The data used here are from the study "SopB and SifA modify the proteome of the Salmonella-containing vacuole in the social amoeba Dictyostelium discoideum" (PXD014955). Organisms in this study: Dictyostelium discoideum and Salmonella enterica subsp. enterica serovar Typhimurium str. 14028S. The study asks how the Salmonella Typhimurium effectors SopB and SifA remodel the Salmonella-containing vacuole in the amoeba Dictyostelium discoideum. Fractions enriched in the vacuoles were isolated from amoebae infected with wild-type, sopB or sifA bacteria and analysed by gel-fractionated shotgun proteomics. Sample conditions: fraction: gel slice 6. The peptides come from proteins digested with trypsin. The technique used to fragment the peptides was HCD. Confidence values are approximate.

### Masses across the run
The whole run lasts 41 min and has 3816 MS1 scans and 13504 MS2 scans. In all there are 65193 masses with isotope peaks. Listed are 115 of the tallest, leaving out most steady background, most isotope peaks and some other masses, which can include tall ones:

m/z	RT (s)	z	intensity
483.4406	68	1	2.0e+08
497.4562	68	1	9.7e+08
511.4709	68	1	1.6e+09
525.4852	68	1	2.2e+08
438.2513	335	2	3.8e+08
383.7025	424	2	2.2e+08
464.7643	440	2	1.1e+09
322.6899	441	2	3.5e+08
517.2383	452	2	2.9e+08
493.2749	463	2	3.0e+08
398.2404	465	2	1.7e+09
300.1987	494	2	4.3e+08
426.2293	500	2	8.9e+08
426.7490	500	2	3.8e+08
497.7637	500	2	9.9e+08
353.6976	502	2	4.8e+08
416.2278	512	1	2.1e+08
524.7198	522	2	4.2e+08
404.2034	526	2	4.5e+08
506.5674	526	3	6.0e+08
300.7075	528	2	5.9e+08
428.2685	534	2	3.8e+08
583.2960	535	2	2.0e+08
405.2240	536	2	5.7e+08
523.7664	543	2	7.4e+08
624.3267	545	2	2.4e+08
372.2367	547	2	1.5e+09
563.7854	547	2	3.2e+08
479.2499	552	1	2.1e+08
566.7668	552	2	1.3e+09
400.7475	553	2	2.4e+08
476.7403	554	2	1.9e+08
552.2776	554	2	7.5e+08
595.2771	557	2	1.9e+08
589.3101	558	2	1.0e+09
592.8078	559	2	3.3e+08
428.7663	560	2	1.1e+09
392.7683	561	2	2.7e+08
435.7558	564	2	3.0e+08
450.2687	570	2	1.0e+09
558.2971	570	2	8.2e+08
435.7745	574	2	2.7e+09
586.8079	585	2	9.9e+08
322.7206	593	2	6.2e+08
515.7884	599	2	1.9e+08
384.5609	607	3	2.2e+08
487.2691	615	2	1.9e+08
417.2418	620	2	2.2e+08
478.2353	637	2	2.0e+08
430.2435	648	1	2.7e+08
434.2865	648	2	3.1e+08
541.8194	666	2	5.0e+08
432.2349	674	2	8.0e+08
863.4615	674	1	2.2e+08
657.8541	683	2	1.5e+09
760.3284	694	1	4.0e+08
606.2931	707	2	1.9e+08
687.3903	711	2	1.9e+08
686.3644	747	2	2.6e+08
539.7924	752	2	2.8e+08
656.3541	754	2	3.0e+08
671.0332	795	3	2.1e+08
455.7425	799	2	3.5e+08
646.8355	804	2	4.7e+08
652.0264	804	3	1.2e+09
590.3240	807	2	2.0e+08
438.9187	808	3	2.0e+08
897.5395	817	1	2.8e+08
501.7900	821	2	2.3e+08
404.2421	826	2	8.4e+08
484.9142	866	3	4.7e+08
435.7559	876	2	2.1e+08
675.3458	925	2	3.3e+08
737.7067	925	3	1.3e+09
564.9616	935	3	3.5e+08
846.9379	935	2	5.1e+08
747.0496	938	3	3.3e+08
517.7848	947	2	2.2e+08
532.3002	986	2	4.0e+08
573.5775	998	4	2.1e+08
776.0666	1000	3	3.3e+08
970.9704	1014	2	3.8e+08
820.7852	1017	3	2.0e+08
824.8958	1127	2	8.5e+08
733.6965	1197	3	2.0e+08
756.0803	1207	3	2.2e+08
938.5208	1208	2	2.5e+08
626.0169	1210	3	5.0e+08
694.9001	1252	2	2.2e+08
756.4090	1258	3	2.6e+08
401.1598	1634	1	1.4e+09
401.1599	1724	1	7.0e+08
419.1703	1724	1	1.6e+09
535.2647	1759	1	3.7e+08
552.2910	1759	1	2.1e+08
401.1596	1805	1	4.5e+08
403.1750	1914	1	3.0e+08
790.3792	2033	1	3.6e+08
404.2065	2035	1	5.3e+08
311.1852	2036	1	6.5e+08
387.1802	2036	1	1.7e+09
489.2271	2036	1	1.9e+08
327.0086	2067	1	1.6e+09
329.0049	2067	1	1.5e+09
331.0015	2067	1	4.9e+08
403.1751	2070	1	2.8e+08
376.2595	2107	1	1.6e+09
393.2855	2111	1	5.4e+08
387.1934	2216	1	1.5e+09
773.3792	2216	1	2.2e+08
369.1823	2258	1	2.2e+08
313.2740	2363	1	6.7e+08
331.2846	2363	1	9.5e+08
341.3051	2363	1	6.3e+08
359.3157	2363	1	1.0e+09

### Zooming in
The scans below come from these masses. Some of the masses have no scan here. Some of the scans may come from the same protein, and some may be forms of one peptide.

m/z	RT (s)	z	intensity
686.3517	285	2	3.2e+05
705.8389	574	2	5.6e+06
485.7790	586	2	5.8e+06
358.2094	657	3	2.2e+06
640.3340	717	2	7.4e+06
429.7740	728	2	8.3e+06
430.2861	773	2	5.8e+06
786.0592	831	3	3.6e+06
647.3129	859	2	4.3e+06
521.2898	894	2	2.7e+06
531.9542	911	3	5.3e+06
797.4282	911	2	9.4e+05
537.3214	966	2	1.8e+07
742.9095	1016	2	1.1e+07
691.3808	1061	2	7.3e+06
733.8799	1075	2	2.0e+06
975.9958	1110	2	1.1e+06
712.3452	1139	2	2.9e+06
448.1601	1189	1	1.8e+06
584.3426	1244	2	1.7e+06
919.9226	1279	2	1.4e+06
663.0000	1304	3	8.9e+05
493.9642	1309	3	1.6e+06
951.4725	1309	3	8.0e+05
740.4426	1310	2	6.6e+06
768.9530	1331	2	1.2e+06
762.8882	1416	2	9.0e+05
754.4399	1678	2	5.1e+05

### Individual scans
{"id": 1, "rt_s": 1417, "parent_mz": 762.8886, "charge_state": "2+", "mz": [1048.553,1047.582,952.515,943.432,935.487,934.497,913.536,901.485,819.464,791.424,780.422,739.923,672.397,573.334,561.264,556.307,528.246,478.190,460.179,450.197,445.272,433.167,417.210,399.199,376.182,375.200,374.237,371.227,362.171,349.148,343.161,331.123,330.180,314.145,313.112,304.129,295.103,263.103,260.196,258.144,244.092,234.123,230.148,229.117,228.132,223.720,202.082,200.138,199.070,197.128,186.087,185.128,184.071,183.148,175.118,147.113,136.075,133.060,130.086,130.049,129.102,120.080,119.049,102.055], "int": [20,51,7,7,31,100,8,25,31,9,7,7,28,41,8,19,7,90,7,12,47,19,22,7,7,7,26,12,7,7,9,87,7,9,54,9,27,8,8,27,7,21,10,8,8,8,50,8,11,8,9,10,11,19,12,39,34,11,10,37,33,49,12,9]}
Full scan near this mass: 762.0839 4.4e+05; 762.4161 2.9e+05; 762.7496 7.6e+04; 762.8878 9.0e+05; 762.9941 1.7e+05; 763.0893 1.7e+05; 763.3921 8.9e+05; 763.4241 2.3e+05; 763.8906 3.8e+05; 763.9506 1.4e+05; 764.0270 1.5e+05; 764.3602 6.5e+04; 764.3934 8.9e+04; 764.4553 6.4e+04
Top candidate: (+42.01)-SSNFIDFVQANIK (confident)
Source protein: Molybdenum cofactor sulfurase domain-containing protein (DDB_G0288165, Q54JB6)
Fragment annotation: 102.055 a1 | 120.080 immonium F | 129.102 y1-H2O | 130.049 b1 | 130.086 y1-NH3 | 147.113 y1 | 184.071 int(SN-H2O) | 186.087 int(AN) | 199.070 b2-H2O | 200.138 int(VQ-CO) | 202.082 int(SN) | 228.132 int(VQ) | 229.117 int(ID) | 260.196 y2 | 263.103 int(DF) | 313.112 b3-H2O | 314.145 int(QAN) | 331.123 b3 | 349.148 int(SNF) | 362.171 int(DFV) | 374.237 y3 | 375.200 int(NFI) | 376.182 int(FID) | 445.272 y4 | 450.197 a4 | 460.179 b4-H2O | 478.190 b4 | 556.307 y5-NH3 | 573.334 y5 | 672.397 y6 | 819.464 y7 | 934.497 y8 | 1047.582 y9

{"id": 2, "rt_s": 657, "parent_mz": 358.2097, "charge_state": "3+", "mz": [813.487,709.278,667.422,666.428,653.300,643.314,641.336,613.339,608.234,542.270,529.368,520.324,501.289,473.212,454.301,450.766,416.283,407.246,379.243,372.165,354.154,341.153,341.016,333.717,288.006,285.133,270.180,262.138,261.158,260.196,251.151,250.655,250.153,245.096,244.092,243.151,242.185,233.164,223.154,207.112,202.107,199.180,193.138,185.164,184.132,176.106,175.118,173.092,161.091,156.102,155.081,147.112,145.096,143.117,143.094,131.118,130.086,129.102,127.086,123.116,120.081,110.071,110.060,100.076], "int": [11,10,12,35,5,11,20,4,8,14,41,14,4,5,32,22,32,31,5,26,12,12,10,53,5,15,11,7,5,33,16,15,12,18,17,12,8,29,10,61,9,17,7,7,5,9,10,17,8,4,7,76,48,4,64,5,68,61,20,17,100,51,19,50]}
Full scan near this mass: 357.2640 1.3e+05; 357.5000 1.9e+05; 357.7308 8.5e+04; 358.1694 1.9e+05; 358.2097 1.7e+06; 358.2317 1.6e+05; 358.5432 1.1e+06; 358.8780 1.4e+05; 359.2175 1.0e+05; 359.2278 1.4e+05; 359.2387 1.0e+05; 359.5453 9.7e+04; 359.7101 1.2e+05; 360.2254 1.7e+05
Top candidate: ATSFHLGVLK (confident)
Source protein: Developmentally-regulated GTP-binding protein 1 homolog (drg1, Q54HP3)
Fragment annotation: 110.071 immonium H | 120.081 immonium F | 129.102 y1-H2O | 130.086 y1-NH3 | 145.096 a2 | 147.112 y1 | 155.081 b2-H2O | 173.092 b2 | 223.154 int(HL-CO) | 242.185 y2-H2O | 251.151 int(HL) | 260.196 y2 | 270.180 int(LGV) | 285.133 int(FH) | 333.717 y6^2 | 354.154 int(SFH-H2O) | 372.165 int(SFH) | 407.246 y7^2 | 416.283 y4 | 450.766 y8^2 | 473.212 int(TSFH) | 501.289 y9^2 | 529.368 y5 | 666.428 y6 | 813.487 y7

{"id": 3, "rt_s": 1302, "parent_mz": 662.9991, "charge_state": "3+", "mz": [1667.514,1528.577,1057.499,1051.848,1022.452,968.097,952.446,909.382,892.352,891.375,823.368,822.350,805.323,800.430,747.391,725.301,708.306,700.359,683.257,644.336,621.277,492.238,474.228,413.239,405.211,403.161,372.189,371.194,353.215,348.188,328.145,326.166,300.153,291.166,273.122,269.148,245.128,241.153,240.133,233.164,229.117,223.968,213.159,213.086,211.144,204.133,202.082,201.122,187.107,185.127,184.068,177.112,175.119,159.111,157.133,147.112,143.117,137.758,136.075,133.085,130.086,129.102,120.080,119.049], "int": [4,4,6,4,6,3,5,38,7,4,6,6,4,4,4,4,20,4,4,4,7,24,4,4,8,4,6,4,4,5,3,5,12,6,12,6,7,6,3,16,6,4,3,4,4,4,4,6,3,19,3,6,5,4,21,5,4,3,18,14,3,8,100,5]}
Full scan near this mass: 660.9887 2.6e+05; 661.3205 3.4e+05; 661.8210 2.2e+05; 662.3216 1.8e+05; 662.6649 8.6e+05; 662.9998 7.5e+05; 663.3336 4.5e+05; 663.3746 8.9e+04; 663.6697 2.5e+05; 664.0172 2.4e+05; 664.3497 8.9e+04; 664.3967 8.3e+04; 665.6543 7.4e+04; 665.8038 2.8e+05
Top candidate: LALDAFSVFISNSESGGSGK as its M+1 isotope (confident)
Source protein: Alpha-1,3/1,6-mannosyltransferase ALG2 (alg2, Q7KWM5)
Fragment annotation: 120.080 immonium F | 129.102 y1-H2O | 130.086 y1-NH3 | 147.112 y1 | 157.133 a2 | 185.127 b2 | 187.107 y2-NH3 | 201.122 int(IS) | 202.082 int(SN) | 204.133 y2 | 229.117 int(LD) | 291.166 y3 | 300.153 int(ALD) | 348.188 y4 | 403.161 y9-NH3^2 | 405.211 y5 | 413.239 b4 | 474.228 y6-H2O | 492.238 y6 | 621.277 y7 | 700.359 b7-H2O | 708.306 y8 | 805.323 y9-NH3 | 822.350 y9 | 891.375 y10-H2O | 892.352 y10-NH3 | 909.382 y10 | 1022.452 y11

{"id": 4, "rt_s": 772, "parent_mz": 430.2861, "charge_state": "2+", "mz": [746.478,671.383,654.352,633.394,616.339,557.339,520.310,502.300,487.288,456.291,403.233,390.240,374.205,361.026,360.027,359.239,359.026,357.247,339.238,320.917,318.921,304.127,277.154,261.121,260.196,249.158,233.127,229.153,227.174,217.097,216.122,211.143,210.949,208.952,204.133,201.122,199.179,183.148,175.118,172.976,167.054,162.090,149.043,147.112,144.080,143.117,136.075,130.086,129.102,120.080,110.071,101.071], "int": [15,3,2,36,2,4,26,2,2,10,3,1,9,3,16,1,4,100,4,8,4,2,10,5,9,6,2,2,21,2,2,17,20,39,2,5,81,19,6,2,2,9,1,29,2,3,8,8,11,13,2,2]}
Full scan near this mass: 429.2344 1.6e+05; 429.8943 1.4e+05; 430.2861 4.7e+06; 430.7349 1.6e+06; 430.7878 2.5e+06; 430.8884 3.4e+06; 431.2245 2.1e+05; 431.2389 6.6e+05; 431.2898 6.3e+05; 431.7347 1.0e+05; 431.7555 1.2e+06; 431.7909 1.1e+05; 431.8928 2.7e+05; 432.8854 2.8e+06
Top candidate: IIIYPIK (fairly confident)
Source protein: Molybdenum cofactor sulfurase domain-containing protein (DDB_G0288165, Q54JB6)
Fragment annotation: 129.102 y1-H2O | 130.086 y1-NH3 | 136.075 immonium Y | 147.112 y1 | 183.148 int(PI-CO) | 199.179 a2 | 211.143 int(PI) | 227.174 b2 | 233.127 int(YP-CO) | 249.158 int(IY-CO) | 260.196 y2 | 261.121 int(YP) | 277.154 int(IY) | 339.238 y3-H2O | 357.247 y3 | 374.205 int(IYP) | 487.288 int(IIYP) | 502.300 y4-H2O | 520.310 y4 | 633.394 y5 | 746.478 y6

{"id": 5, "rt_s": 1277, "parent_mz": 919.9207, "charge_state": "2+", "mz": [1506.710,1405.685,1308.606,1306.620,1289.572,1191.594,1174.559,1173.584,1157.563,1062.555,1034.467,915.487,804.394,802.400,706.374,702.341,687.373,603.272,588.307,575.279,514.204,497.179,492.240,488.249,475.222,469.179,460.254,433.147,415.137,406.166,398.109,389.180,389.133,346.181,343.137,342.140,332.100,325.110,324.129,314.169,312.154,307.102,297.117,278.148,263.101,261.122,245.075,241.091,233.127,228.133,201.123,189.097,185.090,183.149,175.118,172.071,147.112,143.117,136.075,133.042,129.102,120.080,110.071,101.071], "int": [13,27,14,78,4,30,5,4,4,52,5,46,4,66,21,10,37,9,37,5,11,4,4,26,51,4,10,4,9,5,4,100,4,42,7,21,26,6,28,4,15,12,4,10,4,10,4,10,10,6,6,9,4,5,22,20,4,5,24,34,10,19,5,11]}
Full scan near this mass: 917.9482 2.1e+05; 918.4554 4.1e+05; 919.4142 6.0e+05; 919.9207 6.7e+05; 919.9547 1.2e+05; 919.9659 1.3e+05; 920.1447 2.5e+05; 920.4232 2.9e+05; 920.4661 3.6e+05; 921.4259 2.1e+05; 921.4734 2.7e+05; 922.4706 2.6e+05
Top candidate: GNC(+57.02)TVDEFIDVIEGNR as its M+1 isotope (confident)
Source protein: Developmentally-regulated GTP-binding protein 1 homolog (drg1, Q54HP3)
Fragment annotation: 120.080 immonium F | 133.042 immonium C(cam) | 172.071 b2 | 175.118 y1 | 201.123 int(TV) | 245.075 int(DE) | 332.100 b3 | 346.181 y3 | 415.137 b4-H2O | 433.147 b4 | 475.222 y4 | 514.204 b5-H2O | 588.307 y5 | 687.373 y6 | 802.400 y7 | 915.487 y8 | 1062.555 y9 | 1173.584 y10-H2O | 1174.559 y10-NH3 | 1191.594 y10 | 1306.620 y11 | 1405.685 y12

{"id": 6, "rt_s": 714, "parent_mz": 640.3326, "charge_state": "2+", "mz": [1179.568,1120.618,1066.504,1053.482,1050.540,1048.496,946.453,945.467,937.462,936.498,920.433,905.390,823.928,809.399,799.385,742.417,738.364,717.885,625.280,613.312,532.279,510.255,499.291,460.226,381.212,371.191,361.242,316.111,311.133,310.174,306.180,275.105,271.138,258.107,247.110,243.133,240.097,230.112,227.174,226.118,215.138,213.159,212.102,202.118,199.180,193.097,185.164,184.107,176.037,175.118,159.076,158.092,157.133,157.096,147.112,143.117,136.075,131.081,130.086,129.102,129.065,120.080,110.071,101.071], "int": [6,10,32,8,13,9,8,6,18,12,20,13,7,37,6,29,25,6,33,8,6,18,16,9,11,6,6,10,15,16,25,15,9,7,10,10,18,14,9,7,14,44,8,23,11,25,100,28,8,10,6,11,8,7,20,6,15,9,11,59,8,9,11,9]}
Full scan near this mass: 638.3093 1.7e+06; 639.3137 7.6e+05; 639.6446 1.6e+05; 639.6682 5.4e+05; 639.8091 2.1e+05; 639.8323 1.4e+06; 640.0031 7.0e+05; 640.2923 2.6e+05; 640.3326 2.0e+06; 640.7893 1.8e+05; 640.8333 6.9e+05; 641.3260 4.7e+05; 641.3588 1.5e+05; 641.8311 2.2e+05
Top candidate: VLEQAIDEAYK as its M+1 isotope (confident)
Source protein: NADH dehydrogenase [ubiquinone] flavoprotein 1, mitochondrial (ndufv1, Q54I90)
Fragment annotation: 101.071 immonium Q | 129.102 y1-H2O | 130.086 y1-NH3 | 136.075 immonium Y | 147.112 y1 | 185.164 a2 | 213.159 b2 | 215.138 int(LE-CO) | 230.112 int(EQ-CO) | 240.097 int(EQ-H2O) | 243.133 int(LE) | 258.107 int(EQ) | 310.174 y2 | 316.111 int(DEA) | 371.191 int(LEQ) | 381.212 y3 | 460.226 y8-H2O^2 | 510.255 y4 | 625.280 y5 | 738.364 y6 | 809.399 y7 | 920.433 y8-NH3 | 937.462 y8 | 1048.496 y9-H2O | 1066.504 y9

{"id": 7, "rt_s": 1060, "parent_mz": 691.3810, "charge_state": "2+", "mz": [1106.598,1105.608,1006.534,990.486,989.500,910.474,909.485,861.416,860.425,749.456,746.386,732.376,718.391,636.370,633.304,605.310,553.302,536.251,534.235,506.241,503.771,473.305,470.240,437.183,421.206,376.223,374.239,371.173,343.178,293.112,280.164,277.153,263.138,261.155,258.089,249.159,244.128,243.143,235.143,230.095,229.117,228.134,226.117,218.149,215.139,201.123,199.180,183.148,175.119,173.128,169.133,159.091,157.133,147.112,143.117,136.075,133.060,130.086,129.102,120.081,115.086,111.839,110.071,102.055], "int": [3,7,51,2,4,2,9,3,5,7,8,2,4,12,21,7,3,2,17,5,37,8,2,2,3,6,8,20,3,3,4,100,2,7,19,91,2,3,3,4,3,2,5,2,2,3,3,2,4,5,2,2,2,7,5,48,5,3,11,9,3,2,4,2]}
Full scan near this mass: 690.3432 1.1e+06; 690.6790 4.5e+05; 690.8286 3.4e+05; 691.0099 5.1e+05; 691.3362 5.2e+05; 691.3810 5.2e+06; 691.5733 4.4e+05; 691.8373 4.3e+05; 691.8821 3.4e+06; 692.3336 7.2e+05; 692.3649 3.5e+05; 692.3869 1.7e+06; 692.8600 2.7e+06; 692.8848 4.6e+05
Top candidate: IYVPC(+57.02)IYVLNK (confident)
Source protein: Developmentally-regulated GTP-binding protein 1 homolog (drg1, Q54HP3)
Fragment annotation: 129.102 y1-H2O | 130.086 y1-NH3 | 136.075 immonium Y | 147.112 y1 | 228.134 int(LN) | 230.095 int(PC(+57.02)-CO) | 235.143 int(YV-CO) | 243.143 y2-H2O | 244.128 y2-NH3 | 249.159 a2 | 258.089 int(PC(+57.02)) | 261.155 y2 | 263.138 int(YV) | 277.153 b2 | 371.173 int(PC(+57.02)I) | 374.239 y3 | 376.223 b3 | 437.183 int(C(+57.02)IY) | 470.240 int(VPC(+57.02)I) | 473.305 y4 | 503.771 y8^2 | 534.235 int(PC(+57.02)IY) | 536.251 int(C(+57.02)IYV) | 553.302 y9^2 | 605.310 a5 | 633.304 b5 | 636.370 y5 | 718.391 a6 | 746.386 b6 | 749.456 y6 | 909.485 y7 | 989.500 y8-NH3 | 1006.534 y8 | 1105.608 y9

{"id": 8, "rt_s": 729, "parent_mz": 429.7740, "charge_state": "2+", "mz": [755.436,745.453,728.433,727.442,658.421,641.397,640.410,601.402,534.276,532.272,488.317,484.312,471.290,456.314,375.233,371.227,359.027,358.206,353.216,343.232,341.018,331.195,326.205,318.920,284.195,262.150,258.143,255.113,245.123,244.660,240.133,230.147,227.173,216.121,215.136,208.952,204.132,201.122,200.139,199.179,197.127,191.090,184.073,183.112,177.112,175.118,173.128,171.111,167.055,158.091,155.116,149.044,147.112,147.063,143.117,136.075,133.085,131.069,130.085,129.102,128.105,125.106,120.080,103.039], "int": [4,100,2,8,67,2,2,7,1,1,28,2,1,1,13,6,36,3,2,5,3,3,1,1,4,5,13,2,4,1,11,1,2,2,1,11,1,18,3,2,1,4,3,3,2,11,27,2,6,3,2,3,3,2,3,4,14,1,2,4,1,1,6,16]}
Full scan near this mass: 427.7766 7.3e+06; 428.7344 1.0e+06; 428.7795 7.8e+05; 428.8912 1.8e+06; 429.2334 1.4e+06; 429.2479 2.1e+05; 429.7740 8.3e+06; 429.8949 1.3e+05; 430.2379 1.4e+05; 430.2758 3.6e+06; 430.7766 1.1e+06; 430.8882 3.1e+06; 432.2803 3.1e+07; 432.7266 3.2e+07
Top candidate: ISGLLLSR (confident)
Source protein: Molybdenum cofactor sulfurase domain-containing protein (DDB_G0288165, Q54JB6)
Fragment annotation: 143.117 int(GL-CO) | 158.091 y1-NH3 | 171.111 int(GL) | 173.128 a2 | 175.118 y1 | 183.112 b2-H2O | 199.179 int(LL-CO) | 201.122 b2 | 227.173 int(LL) | 230.147 a3 | 240.133 b3-H2O | 244.660 y4^2 | 245.123 y2-NH3 | 258.143 b3 | 262.150 y2 | 284.195 int(GLL) | 343.232 a4 | 353.216 b4-H2O | 358.206 y3-NH3 | 371.227 b4 | 375.233 y3 | 456.314 a5 | 471.290 y4-NH3 | 484.312 b5 | 488.317 y4 | 601.402 y5 | 640.410 y6-H2O | 641.397 y6-NH3 | 658.421 y6 | 727.442 y7-H2O | 728.433 y7-NH3 | 745.453 y7

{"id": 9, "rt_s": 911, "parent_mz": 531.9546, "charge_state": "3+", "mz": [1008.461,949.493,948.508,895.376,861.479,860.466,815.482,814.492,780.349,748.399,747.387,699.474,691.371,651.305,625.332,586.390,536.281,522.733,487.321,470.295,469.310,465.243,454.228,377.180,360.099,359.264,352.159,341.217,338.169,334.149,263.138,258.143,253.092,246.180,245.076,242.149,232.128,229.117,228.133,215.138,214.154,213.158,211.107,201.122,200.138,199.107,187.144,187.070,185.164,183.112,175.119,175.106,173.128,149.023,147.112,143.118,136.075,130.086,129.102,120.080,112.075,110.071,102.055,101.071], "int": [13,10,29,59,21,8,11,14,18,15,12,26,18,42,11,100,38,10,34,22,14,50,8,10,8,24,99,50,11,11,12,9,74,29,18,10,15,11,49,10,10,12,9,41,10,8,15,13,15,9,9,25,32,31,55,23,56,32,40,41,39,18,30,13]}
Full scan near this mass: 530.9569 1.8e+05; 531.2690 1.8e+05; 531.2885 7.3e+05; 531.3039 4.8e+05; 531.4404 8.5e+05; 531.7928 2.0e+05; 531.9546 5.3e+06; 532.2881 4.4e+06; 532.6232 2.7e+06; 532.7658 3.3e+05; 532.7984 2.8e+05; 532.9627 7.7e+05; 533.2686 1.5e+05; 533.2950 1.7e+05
Top candidate: DHVLADEDIVQIVK (confident)
Source protein: Developmentally-regulated GTP-binding protein 1 homolog (drg1, Q54HP3)
Fragment annotation: 101.071 immonium Q | 102.055 immonium E | 110.071 immonium H | 129.102 y1-H2O | 130.086 y1-NH3 | 147.112 y1 | 185.164 int(VL-CO) | 187.070 int(AD) | 200.138 int(VQ-CO) | 201.122 int(DI-CO) | 213.158 int(VL) | 214.154 int(QI-CO) | 228.133 int(VQ) | 229.117 int(DI) | 242.149 int(QI) | 245.076 int(DE) | 246.180 y2 | 253.092 b2 | 334.149 b3-H2O | 341.217 int(IVQ) | 352.159 b3 | 359.264 y3 | 360.099 int(DED) | 465.243 b4 | 469.310 y4-H2O | 470.295 y4-NH3 | 487.321 y4 | 536.281 b5 | 586.390 y5 | 651.305 b6 | 699.474 y6 | 780.349 b7 | 814.492 y7 | 895.376 b8 | 1008.461 b9

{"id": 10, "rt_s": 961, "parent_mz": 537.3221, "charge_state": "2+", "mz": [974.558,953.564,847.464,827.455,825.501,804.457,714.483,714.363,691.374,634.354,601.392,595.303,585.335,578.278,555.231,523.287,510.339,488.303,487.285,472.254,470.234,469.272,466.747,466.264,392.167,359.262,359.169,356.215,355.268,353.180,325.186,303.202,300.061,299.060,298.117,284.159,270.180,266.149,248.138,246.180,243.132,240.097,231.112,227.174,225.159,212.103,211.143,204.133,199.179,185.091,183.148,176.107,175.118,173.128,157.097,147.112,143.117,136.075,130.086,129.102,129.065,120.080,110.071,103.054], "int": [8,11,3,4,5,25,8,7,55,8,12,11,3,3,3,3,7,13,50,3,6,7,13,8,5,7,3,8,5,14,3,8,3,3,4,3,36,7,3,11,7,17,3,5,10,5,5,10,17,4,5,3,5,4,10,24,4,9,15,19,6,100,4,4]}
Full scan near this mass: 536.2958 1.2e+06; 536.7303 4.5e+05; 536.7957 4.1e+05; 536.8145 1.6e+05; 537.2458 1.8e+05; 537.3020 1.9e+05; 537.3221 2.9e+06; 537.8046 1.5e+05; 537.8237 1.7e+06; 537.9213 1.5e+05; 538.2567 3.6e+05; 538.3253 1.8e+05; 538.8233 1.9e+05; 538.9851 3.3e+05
Top candidate: VGLIGFPSVGK (confident)
Source protein: Developmentally-regulated GTP-binding protein 1 homolog (drg1, Q54HP3)
Fragment annotation: 120.080 immonium F | 129.102 a2 | 130.086 y1-NH3 | 147.112 y1 | 157.097 b2 | 185.091 int(PS) | 199.179 int(LI-CO) | 204.133 y2 | 227.174 int(LI) | 266.149 int(PSV-H2O) | 270.180 b3 | 284.159 int(PSV) | 303.202 y3 | 469.272 y5-H2O | 487.285 y5 | 634.354 y6 | 691.374 y7 | 804.457 y8 | 974.558 y10

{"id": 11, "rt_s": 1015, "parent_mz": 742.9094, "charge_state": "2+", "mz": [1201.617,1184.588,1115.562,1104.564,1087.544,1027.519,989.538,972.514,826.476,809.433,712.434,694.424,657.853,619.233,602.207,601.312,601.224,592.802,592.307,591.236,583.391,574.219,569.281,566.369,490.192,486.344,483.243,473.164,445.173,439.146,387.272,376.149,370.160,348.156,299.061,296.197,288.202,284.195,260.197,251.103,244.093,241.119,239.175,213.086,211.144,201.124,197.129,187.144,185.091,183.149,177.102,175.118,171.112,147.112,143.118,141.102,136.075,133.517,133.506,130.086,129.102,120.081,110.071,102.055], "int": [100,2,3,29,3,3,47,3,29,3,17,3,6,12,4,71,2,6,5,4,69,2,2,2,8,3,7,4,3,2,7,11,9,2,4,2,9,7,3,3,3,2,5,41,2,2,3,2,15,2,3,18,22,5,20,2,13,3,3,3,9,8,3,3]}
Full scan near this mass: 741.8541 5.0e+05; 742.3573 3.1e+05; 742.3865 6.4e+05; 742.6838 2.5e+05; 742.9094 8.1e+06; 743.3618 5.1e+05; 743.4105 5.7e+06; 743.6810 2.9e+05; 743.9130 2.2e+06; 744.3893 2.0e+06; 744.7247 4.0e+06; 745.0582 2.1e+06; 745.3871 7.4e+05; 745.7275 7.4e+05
Top candidate: GLIPDYNEPVVIR (confident)
Source protein: Developmentally-regulated GTP-binding protein 1 homolog (drg1, Q54HP3)
Fragment annotation: 102.055 immonium E | 136.075 immonium Y | 143.118 a2 | 171.112 b2 | 175.118 y1 | 183.149 int(IP-CO) | 185.091 int(PD-CO) | 197.129 int(PV) | 211.144 int(IP) | 213.086 int(PD) | 244.093 int(NE) | 284.195 b3 | 288.202 y2 | 296.197 int(PVV) | 376.149 int(PDY) | 387.272 y3 | 490.192 int(PDYN) | 566.369 y5-NH3 | 583.391 y5 | 592.307 y10-H2O^2 | 592.802 y10-NH3^2 | 601.312 y10^2 | 619.233 int(PDYNE) | 657.853 y11^2 | 694.424 y6-H2O | 712.434 y6 | 826.476 y7 | 972.514 y8-NH3 | 989.538 y8 | 1087.544 y9-NH3 | 1104.564 y9 | 1184.588 y10-NH3 | 1201.617 y10

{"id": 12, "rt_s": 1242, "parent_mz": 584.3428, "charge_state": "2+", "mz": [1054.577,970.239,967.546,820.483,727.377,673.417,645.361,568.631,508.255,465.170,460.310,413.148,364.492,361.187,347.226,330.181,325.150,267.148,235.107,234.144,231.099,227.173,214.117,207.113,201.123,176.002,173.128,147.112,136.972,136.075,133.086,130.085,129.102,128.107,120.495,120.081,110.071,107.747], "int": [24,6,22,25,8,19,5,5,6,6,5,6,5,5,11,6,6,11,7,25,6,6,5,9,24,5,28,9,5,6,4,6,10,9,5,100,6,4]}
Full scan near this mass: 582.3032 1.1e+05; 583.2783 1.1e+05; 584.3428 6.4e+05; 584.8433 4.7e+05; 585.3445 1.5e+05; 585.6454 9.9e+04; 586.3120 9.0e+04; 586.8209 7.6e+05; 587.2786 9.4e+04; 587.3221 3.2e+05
Top candidate: LSFFNVLLSK (confident)
Source protein: Probable glutamate--tRNA ligase, cytoplasmic (gluS, Q54KB8)
Fragment annotation: 120.081 immonium F | 129.102 y1-H2O | 130.085 y1-NH3 | 147.112 y1 | 173.128 a2 | 201.123 b2 | 207.113 int(SF-CO) | 214.117 int(NV) | 227.173 int(LL) | 234.144 y2 | 235.107 int(SF) | 330.181 b3-H2O | 347.226 y3 | 460.310 y4 | 508.255 int(FFNV) | 673.417 y6 | 820.483 y7 | 967.546 y8 | 1054.577 y9

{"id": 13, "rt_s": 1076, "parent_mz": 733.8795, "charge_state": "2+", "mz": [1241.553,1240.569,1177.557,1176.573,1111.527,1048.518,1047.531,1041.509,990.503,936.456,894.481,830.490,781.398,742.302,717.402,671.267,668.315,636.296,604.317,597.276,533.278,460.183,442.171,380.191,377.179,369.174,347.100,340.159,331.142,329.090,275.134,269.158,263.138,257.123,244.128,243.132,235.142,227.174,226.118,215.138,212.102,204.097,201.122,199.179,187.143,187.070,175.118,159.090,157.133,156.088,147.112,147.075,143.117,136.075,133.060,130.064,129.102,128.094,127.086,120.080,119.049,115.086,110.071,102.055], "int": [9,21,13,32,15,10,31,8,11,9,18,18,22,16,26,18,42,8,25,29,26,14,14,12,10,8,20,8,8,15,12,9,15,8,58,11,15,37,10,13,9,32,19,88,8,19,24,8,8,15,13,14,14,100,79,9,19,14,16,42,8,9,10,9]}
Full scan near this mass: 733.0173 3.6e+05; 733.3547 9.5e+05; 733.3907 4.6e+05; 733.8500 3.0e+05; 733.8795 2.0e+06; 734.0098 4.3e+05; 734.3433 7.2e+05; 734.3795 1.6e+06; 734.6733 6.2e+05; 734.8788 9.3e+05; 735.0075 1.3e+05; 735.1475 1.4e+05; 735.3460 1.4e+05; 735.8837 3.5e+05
Top candidate: LIEGC(+57.02)LLAGFAM(+15.99)R (fairly confident)
Source protein: NADH dehydrogenase [ubiquinone] flavoprotein 1, mitochondrial (ndufv1, Q54I90)
Fragment annotation: 102.055 immonium E | 120.080 immonium F | 175.118 y1 | 199.179 a2 | 227.174 b2 | 329.090 int(EGC(+57.02)-H2O) | 331.142 int(GC(+57.02)L) | 347.100 int(EGC(+57.02)) | 460.183 int(IEGC(+57.02)) | 533.278 y5-CH4SO | 597.276 y5 | 604.317 y6-CH4SO | 668.315 y6 | 717.402 y7-CH4SO | 781.398 y7 | 894.481 y8 | 1047.531 y10-CH4SO | 1111.527 y10 | 1176.573 y11-CH4SO | 1240.569 y11

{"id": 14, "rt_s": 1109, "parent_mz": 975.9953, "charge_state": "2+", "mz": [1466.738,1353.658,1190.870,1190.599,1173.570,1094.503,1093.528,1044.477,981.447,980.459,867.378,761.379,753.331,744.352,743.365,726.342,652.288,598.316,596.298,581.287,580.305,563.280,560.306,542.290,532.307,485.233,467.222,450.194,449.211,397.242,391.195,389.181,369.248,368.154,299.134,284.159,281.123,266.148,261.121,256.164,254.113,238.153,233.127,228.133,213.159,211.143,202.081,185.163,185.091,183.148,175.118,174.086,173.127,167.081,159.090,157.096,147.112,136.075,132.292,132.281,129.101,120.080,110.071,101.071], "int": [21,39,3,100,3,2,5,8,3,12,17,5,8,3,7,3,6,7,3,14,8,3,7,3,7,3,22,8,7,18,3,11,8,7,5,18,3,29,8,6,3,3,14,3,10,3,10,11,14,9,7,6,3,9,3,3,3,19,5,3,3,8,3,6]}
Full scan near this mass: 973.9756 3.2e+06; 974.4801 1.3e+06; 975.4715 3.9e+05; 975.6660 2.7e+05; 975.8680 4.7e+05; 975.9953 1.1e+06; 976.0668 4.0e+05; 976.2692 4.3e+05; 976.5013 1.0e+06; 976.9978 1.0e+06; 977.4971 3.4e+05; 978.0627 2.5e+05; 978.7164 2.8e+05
Top candidate: NSPSVLYPIINTNEFDK (confident)
Source protein: Alpha-1,3/1,6-mannosyltransferase ALG2 (alg2, Q7KWM5)
Fragment annotation: 120.080 immonium F | 129.101 y1-H2O | 136.075 immonium Y | 147.112 y1 | 157.096 int(SP-CO) | 167.081 int(SP-H2O) | 174.086 a2 | 183.148 int(PI-CO) | 185.091 int(SP) | 185.163 int(VL-CO) | 202.081 b2 | 211.143 int(PI) | 213.159 int(VL) | 228.133 int(IN) | 233.127 int(YP-CO) | 261.121 int(YP) | 266.148 int(PSV-H2O) | 281.123 b3-H2O | 284.159 int(PSV) | 299.134 b3 | 368.154 b4-H2O | 391.195 y3-H2O | 397.242 int(PSVL) | 467.222 b5-H2O | 485.233 b5 | 560.306 int(PSVLY) | 580.305 b6-H2O | 581.287 b6-NH3 | 598.316 b6 | 652.288 y5 | 743.365 b7-H2O | 744.352 b7-NH3 | 753.331 y6 | 761.379 b7 | 867.378 y7 | 980.459 y8 | 1173.570 y10-NH3 | 1190.599 y10 | 1353.658 y11 | 1466.738 y12

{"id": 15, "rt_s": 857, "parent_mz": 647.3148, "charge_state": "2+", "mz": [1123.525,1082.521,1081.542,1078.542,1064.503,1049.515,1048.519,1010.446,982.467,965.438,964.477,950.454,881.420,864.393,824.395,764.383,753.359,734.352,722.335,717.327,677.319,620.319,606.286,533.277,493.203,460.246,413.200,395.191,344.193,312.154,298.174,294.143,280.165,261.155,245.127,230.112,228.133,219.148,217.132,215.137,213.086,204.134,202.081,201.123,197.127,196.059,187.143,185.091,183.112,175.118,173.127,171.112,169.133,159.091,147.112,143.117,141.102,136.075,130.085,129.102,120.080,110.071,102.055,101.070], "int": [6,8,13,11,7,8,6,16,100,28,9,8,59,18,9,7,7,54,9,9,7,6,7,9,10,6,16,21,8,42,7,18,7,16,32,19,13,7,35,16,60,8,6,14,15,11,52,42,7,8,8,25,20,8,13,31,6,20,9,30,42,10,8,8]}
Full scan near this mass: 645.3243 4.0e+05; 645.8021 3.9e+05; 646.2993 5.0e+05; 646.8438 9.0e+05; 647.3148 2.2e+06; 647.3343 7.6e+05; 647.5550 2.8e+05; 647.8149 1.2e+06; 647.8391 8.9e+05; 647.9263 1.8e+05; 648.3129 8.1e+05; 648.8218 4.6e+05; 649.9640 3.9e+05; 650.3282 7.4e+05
Top candidate: DPVTFSNFRPN (confident)
Source protein: Molybdenum cofactor sulfurase domain-containing protein (DDB_G0288165, Q54JB6)
Fragment annotation: 120.080 immonium F | 169.133 int(PV-CO) | 173.127 int(VT-CO) | 183.112 int(VT-H2O) | 185.091 a2 | 197.127 int(PV) | 201.123 int(VT) | 202.081 int(SN) | 213.086 b2 | 230.112 y2 | 280.165 int(PVT-H2O) | 294.143 b3-H2O | 298.174 int(PVT) | 312.154 b3 | 395.191 b4-H2O | 413.200 b4 | 533.277 y4 | 717.327 y6-NH3 | 734.352 y6 | 864.393 y7-NH3 | 881.420 y7 | 965.438 y8-NH3 | 982.467 y8 | 1064.503 b9 | 1081.542 y9

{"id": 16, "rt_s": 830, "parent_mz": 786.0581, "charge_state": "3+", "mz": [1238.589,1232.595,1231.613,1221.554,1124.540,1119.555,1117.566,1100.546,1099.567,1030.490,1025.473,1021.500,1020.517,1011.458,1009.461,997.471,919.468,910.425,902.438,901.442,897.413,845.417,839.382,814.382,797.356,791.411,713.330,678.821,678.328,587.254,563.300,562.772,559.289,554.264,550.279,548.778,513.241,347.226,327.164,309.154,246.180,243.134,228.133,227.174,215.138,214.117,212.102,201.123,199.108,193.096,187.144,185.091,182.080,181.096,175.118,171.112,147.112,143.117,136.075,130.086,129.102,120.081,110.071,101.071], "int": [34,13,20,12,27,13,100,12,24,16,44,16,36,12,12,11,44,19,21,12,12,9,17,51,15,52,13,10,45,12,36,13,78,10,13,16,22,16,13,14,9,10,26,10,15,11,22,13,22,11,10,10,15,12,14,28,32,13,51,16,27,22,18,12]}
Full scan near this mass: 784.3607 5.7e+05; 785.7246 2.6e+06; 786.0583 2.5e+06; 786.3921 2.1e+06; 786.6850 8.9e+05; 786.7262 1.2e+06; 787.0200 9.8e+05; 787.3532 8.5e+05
Top candidate: GGINFSHTPNVNPTQLDSETVK as its M+1 isotope (confident)
Source protein: Developmentally-regulated GTP-binding protein 1 homolog (drg1, Q54HP3)
Fragment annotation: 101.071 immonium Q | 110.071 immonium H | 120.081 immonium F | 129.102 y1-H2O | 130.086 y1-NH3 | 143.117 int(GI-CO) | 147.112 y1 | 171.112 int(GI) | 181.096 int(TP-H2O) | 199.108 int(TP) | 201.123 int(TV) | 212.102 int(PN) | 214.117 int(NV) | 228.133 b3 | 246.180 y2 | 309.154 int(PTQ-H2O) | 327.164 int(PTQ) | 347.226 y3 | 513.241 b10^2 | 550.279 y10-H2O^2 | 554.264 b11-NH3^2 | 559.289 y10^2 | 562.772 b11^2 | 563.300 y5 | 678.328 y6 | 713.330 b7 | 791.411 y7 | 797.356 b8-NH3 | 814.382 b8 | 902.438 y8-NH3 | 919.468 y8 | 1020.517 y9 | 1025.473 b10 | 1099.567 y10-H2O | 1100.546 y10-NH3 | 1117.566 y10 | 1124.540 b11 | 1221.554 b12-NH3 | 1231.613 y11 | 1238.589 b12

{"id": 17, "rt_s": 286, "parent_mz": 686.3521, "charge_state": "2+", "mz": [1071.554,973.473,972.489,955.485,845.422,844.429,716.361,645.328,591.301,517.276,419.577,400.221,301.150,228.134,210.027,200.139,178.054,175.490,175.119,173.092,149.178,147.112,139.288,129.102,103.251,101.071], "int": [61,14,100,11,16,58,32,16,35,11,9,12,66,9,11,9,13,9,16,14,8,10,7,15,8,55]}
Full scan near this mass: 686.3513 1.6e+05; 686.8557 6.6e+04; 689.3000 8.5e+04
Top candidate: TAQVQQAQENVR (confident)
Source protein: NADH dehydrogenase [ubiquinone] flavoprotein 1, mitochondrial (ndufv1, Q54I90)
Fragment annotation: 101.071 immonium Q | 173.092 b2 | 175.119 y1 | 200.139 int(QV-CO) | 228.134 int(QV) | 301.150 b3 | 400.221 b4 | 517.276 y4 | 591.301 y10-H2O^2 | 645.328 y5 | 716.361 y6 | 844.429 y7 | 972.489 y8 | 1071.554 y9

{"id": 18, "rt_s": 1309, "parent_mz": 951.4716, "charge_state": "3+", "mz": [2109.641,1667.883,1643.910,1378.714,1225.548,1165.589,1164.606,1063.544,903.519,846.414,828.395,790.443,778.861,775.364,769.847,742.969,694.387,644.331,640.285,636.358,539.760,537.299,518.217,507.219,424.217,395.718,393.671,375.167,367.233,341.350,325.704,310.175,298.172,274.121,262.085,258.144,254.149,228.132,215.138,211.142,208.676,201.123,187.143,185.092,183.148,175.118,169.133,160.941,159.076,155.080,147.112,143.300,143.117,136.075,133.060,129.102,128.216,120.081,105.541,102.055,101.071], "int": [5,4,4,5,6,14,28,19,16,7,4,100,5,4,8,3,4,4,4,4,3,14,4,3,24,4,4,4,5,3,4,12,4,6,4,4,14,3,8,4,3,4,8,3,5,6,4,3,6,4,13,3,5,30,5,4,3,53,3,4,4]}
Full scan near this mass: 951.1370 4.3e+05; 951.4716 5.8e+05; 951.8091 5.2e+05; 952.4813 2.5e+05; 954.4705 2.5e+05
Top candidate: LTGTSSEVASYEFTTLTC(+57.02)IPGVINYK as its M+1 isotope (fairly confident)
Source protein: Developmentally-regulated GTP-binding protein 1 homolog (drg1, Q54HP3)
Fragment annotation: 102.055 immonium E | 120.081 immonium F | 129.102 y1-H2O | 136.075 immonium Y | 147.112 y1 | 155.080 int(PG) | 159.076 int(TG) | 183.148 int(IP-CO) | 187.143 a2 | 211.142 int(IP) | 215.138 b2 | 228.132 int(IN) | 254.149 b3-H2O | 258.144 int(VAS) | 262.085 int(TC(+57.02)) | 274.121 int(C(+57.02)I) | 310.175 y2 | 367.233 int(IPGV) | 375.167 int(LTC(+57.02)) | 395.718 y7^2 | 424.217 y3 | 537.299 y4 | 636.358 y5 | 775.364 b8 | 790.443 y7 | 828.395 b9-H2O | 846.414 b9 | 903.519 y8 | 1063.544 y9 | 1164.606 y10 | 1225.548 b12 | 1378.714 y12

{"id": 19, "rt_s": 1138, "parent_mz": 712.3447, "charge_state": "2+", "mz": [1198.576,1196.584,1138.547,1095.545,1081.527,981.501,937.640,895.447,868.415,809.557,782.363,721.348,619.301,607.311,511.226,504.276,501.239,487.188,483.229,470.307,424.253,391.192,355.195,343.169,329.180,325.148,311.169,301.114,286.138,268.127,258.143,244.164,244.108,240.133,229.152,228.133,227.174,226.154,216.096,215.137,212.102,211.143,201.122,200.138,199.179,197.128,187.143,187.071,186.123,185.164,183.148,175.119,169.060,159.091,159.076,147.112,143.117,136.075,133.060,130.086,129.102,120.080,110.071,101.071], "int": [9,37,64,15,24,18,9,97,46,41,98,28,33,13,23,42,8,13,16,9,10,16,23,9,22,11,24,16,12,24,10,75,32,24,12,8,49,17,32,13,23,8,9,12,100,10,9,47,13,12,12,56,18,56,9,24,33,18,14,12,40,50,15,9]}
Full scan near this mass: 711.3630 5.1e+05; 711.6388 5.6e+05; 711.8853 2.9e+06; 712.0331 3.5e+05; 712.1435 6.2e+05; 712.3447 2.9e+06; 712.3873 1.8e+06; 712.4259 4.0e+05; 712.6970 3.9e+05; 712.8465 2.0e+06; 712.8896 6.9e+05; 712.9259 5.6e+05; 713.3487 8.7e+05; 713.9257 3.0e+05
Top candidate: EGVGWLYDITDR (confident)
Source protein: NADH dehydrogenase [ubiquinone] flavoprotein 1, mitochondrial (ndufv1, Q54I90)
Fragment annotation: 136.075 immonium Y | 159.076 a2 | 159.091 immonium W | 169.060 b2-H2O | 175.119 y1 | 187.071 b2 | 258.143 a3 | 268.127 b3-H2O | 286.138 b3 | 325.148 b4-H2O | 391.192 y3 | 504.276 y4 | 511.226 b5-H2O | 619.301 y5 | 782.363 y6 | 895.447 y7 | 1081.527 y8 | 1138.547 y9

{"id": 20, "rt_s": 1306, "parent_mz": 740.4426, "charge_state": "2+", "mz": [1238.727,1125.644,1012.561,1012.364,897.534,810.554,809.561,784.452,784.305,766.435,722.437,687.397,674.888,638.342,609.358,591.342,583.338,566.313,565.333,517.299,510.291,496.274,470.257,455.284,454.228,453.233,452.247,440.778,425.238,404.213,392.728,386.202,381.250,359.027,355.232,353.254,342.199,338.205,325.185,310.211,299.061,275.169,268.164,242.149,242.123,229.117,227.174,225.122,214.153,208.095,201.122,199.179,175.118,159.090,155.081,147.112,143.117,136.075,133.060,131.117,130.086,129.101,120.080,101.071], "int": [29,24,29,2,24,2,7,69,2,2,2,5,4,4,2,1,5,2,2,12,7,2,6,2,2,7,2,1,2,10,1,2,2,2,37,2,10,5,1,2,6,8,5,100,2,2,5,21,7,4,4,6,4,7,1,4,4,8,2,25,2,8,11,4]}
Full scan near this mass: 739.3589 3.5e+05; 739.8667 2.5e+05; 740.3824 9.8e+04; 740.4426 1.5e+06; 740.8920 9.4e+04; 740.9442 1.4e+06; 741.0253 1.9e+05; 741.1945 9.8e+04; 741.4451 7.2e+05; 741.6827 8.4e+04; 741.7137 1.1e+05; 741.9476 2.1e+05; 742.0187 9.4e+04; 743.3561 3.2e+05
Top candidate: IQLLDLPGIIEGAK (confident)
Source protein: Developmentally-regulated GTP-binding protein 1 homolog (drg1, Q54HP3)
Fragment annotation: 101.071 immonium Q | 129.101 y1-H2O | 130.086 y1-NH3 | 147.112 y1 | 155.081 int(PG) | 199.179 int(LL-CO) | 201.122 y2-NH3 | 214.153 a2 | 225.122 b2-NH3 | 227.174 int(LL) | 229.117 int(LD) | 242.149 b2 | 268.164 int(LPG) | 275.169 y3 | 338.205 b3-NH3 | 342.199 int(LLD) | 355.232 b3 | 381.250 int(LPGI) | 386.202 y4-H2O | 392.728 y8^2 | 404.213 y4 | 455.284 int(LLDL) | 470.257 int(QLLD) | 510.291 int(PGIIE) | 517.299 y5 | 565.333 b5-H2O | 566.313 b5-NH3 | 583.338 b5 | 674.888 y13-H2O^2 | 687.397 y7 | 766.435 y8-H2O | 784.452 y8 | 897.534 y9 | 1012.561 y10 | 1125.644 y11 | 1238.727 y12

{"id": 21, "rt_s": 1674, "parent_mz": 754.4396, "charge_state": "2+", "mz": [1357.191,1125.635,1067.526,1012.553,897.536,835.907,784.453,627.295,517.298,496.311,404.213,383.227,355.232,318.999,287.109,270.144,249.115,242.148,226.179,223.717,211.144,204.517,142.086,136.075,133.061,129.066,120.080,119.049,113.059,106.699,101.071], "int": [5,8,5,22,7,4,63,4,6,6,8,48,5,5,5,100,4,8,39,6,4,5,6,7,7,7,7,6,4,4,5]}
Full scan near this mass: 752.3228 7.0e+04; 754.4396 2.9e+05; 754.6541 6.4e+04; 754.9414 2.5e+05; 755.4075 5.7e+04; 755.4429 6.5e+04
Compared with scan 20, this peptide measures about 27.99 Da heavier. Recurring here: scan 20's y4, y5, y8 and y9. Shifted by that mass: that scan's b2 to 270.144, b3 to 383.227.
Top candidate: (+27.99)-IQLLDLPGIIEGAK (fairly confident)
Source protein: Developmentally-regulated GTP-binding protein 1 homolog (drg1, Q54HP3)
Fragment annotation: 101.071 immonium Q | 129.066 int(GA) | 142.086 b1 | 211.144 int(LP) | 242.148 a2 | 270.144 b2 | 355.232 a3 | 383.227 b3 | 404.213 y4 | 496.311 b4 | 517.298 y5 | 784.453 y8 | 897.536 y9

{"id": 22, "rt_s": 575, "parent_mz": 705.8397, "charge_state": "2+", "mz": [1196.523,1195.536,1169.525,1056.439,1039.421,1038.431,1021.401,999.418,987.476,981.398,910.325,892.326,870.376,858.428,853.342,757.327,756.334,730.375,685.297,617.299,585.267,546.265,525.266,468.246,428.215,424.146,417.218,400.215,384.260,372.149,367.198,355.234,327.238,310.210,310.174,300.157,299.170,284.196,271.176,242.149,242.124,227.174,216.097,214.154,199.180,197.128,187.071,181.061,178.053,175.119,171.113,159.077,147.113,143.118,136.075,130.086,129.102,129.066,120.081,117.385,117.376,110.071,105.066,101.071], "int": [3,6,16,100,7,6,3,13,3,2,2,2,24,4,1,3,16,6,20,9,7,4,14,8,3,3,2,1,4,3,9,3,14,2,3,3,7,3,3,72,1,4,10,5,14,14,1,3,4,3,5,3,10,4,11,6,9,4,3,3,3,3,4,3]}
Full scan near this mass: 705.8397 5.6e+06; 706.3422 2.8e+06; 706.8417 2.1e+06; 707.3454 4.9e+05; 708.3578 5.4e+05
Top candidate: AGLIGENAC(+57.02)GTGYK (confident)
Source protein: NADH dehydrogenase [ubiquinone] flavoprotein 1, mitochondrial (ndufv1, Q54I90)
Fragment annotation: 101.071 a2 | 129.066 b2 | 129.102 y1-H2O | 130.086 y1-NH3 | 136.075 immonium Y | 143.118 int(GL-CO) | 147.113 y1 | 159.077 int(GT) | 171.113 int(GL) | 187.071 int(GE) | 199.180 int(LI-CO) | 214.154 a3 | 216.097 int(GTG) | 227.174 int(LI) | 242.149 b3 | 284.196 int(GLI) | 300.157 int(IGE) | 310.174 y2 | 327.238 a4 | 355.234 b4 | 367.198 y3 | 372.149 int(GENA) | 468.246 y4 | 525.266 y5 | 585.267 y11^2 | 685.297 y6 | 756.334 y7 | 853.342 y8-NH3 | 870.376 y8 | 999.418 y9 | 1038.431 y10-H2O | 1039.421 y10-NH3 | 1056.439 y10 | 1169.525 y11

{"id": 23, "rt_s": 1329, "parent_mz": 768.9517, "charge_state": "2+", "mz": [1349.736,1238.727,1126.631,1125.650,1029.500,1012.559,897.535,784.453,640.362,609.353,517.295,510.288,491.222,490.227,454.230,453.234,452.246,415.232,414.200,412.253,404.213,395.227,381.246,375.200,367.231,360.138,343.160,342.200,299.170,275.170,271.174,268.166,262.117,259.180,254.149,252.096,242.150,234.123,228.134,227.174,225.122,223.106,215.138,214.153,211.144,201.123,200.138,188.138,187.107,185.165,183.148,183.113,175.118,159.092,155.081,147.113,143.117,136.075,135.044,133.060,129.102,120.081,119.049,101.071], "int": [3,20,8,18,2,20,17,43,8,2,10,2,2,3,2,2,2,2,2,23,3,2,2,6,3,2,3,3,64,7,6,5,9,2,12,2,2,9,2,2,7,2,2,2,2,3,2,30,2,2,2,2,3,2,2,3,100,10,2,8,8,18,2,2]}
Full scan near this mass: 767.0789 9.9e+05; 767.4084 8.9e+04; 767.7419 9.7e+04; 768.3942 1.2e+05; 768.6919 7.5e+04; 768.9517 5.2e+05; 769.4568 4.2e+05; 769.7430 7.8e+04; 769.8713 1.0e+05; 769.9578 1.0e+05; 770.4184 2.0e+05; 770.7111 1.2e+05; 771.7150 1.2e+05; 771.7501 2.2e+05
Compared with scan 20, this peptide measures about 57.02 Da heavier. The peaks in common include that scan's y3, y4, y5, y8, y9, y10, y11 and y12. Shifted by that mass: that scan's b2 to 299.170, b3 to 412.253, b5 to 640.362.
Top candidate: (+57.02)-IQLLDLPGIIEGAK (leaning)
Source protein: Developmentally-regulated GTP-binding protein 1 homolog (drg1, Q54HP3), if the peptide is right
Fragment annotation: 101.071 immonium Q | 129.102 y1-H2O | 143.117 a1 | 147.113 y1 | 155.081 int(PG) | 183.148 int(LP-CO) | 200.138 y2-H2O | 201.123 y2-NH3 | 211.144 int(LP) | 214.153 int(QL-CO) | 227.174 int(LL) | 242.150 int(QL) | 268.166 int(LPG) | 271.174 a2 | 275.170 y3 | 299.170 b2 | 342.200 int(LLD) | 381.246 int(LPGI) | 395.227 b3-NH3 | 404.213 y4 | 412.253 b3 | 510.288 int(PGIIE) | 517.295 y5 | 640.362 b5 | 784.453 y8 | 897.535 y9 | 1012.559 y10 | 1125.650 y11 | 1238.727 y12

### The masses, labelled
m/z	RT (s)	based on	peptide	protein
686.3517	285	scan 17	TAQVQQAQENVR	ndufv1
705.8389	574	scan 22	AGLIGENAC(+57.02)GTGYK	ndufv1
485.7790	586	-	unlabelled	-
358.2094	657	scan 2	ATSFHLGVLK	drg1
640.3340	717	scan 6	VLEQAIDEAYK as its M+1 isotope	ndufv1
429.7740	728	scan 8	ISGLLLSR	Molybdenum cofactor sulfurase domain-containing protein (Q54JB6)
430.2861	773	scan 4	IIIYPIK	Molybdenum cofactor sulfurase domain-containing protein (Q54JB6)
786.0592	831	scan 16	GGINFSHTPNVNPTQLDSETVK as its M+1 isotope	drg1
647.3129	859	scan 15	DPVTFSNFRPN	Molybdenum cofactor sulfurase domain-containing protein (Q54JB6)
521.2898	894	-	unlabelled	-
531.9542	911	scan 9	DHVLADEDIVQIVK	drg1
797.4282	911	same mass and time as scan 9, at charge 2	DHVLADEDIVQIVK	drg1
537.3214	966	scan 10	VGLIGFPSVGK	drg1
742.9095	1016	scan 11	GLIPDYNEPVVIR	drg1
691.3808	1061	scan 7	IYVPC(+57.02)IYVLNK	drg1
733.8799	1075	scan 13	LIEGC(+57.02)LLAGFAM(+15.99)R	ndufv1
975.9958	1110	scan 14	NSPSVLYPIINTNEFDK	alg2
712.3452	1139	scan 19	EGVGWLYDITDR	ndufv1
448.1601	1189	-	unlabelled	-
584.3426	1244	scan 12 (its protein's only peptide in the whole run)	LSFFNVLLSK	gluS (rests on one peptide)
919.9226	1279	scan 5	GNC(+57.02)TVDEFIDVIEGNR as its M+1 isotope	drg1
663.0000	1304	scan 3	LALDAFSVFISNSESGGSGK as its M+1 isotope	alg2
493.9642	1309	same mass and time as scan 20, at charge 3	IQLLDLPGIIEGAK	drg1
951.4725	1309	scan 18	LTGTSSEVASYEFTTLTC(+57.02)IPGVINYK as its M+1 isotope	drg1
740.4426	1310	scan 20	IQLLDLPGIIEGAK	drg1
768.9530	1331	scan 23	(+57.02)-IQLLDLPGIIEGAK (uncertain)	drg1, if the peptide is right
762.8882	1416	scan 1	(+42.01)-SSNFIDFVQANIK	Molybdenum cofactor sulfurase domain-containing protein (Q54JB6)
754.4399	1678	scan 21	(+27.99)-IQLLDLPGIIEGAK	drg1

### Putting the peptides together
- Scans 1, 4, 8 and 15: 4 peptides of Molybdenum cofactor sulfurase domain-containing protein (DDB_G0288165, Q54JB6). These scans cover residues 2-14, 71-77, 256-266 and 287-294 of its 371 residues.
- Scans 2, 5, 7, 9, 10, 11, 16, 18, 20 and 21: 9 peptides of Developmentally-regulated GTP-binding protein 1 homolog (drg1, Q54HP3). These scans cover residues 22-31, 67-77, 84-109, 113-126, 187-208, 225-251, 302-314 and 356-369 of its 370 residues. Scan 23 may belong here too.
- Scans 3 and 14: 2 peptides of Alpha-1,3/1,6-mannosyltransferase ALG2 (alg2, Q7KWM5). These scans cover residues 186-202 and 244-263 of its 420 residues.
- Scans 6, 13, 17, 19 and 22: 5 peptides of NADH dehydrogenase [ubiquinone] flavoprotein 1, mitochondrial (ndufv1, Q54I90). These scans cover residues 35-46, 155-167, 185-209 and 404-415 of its 479 residues.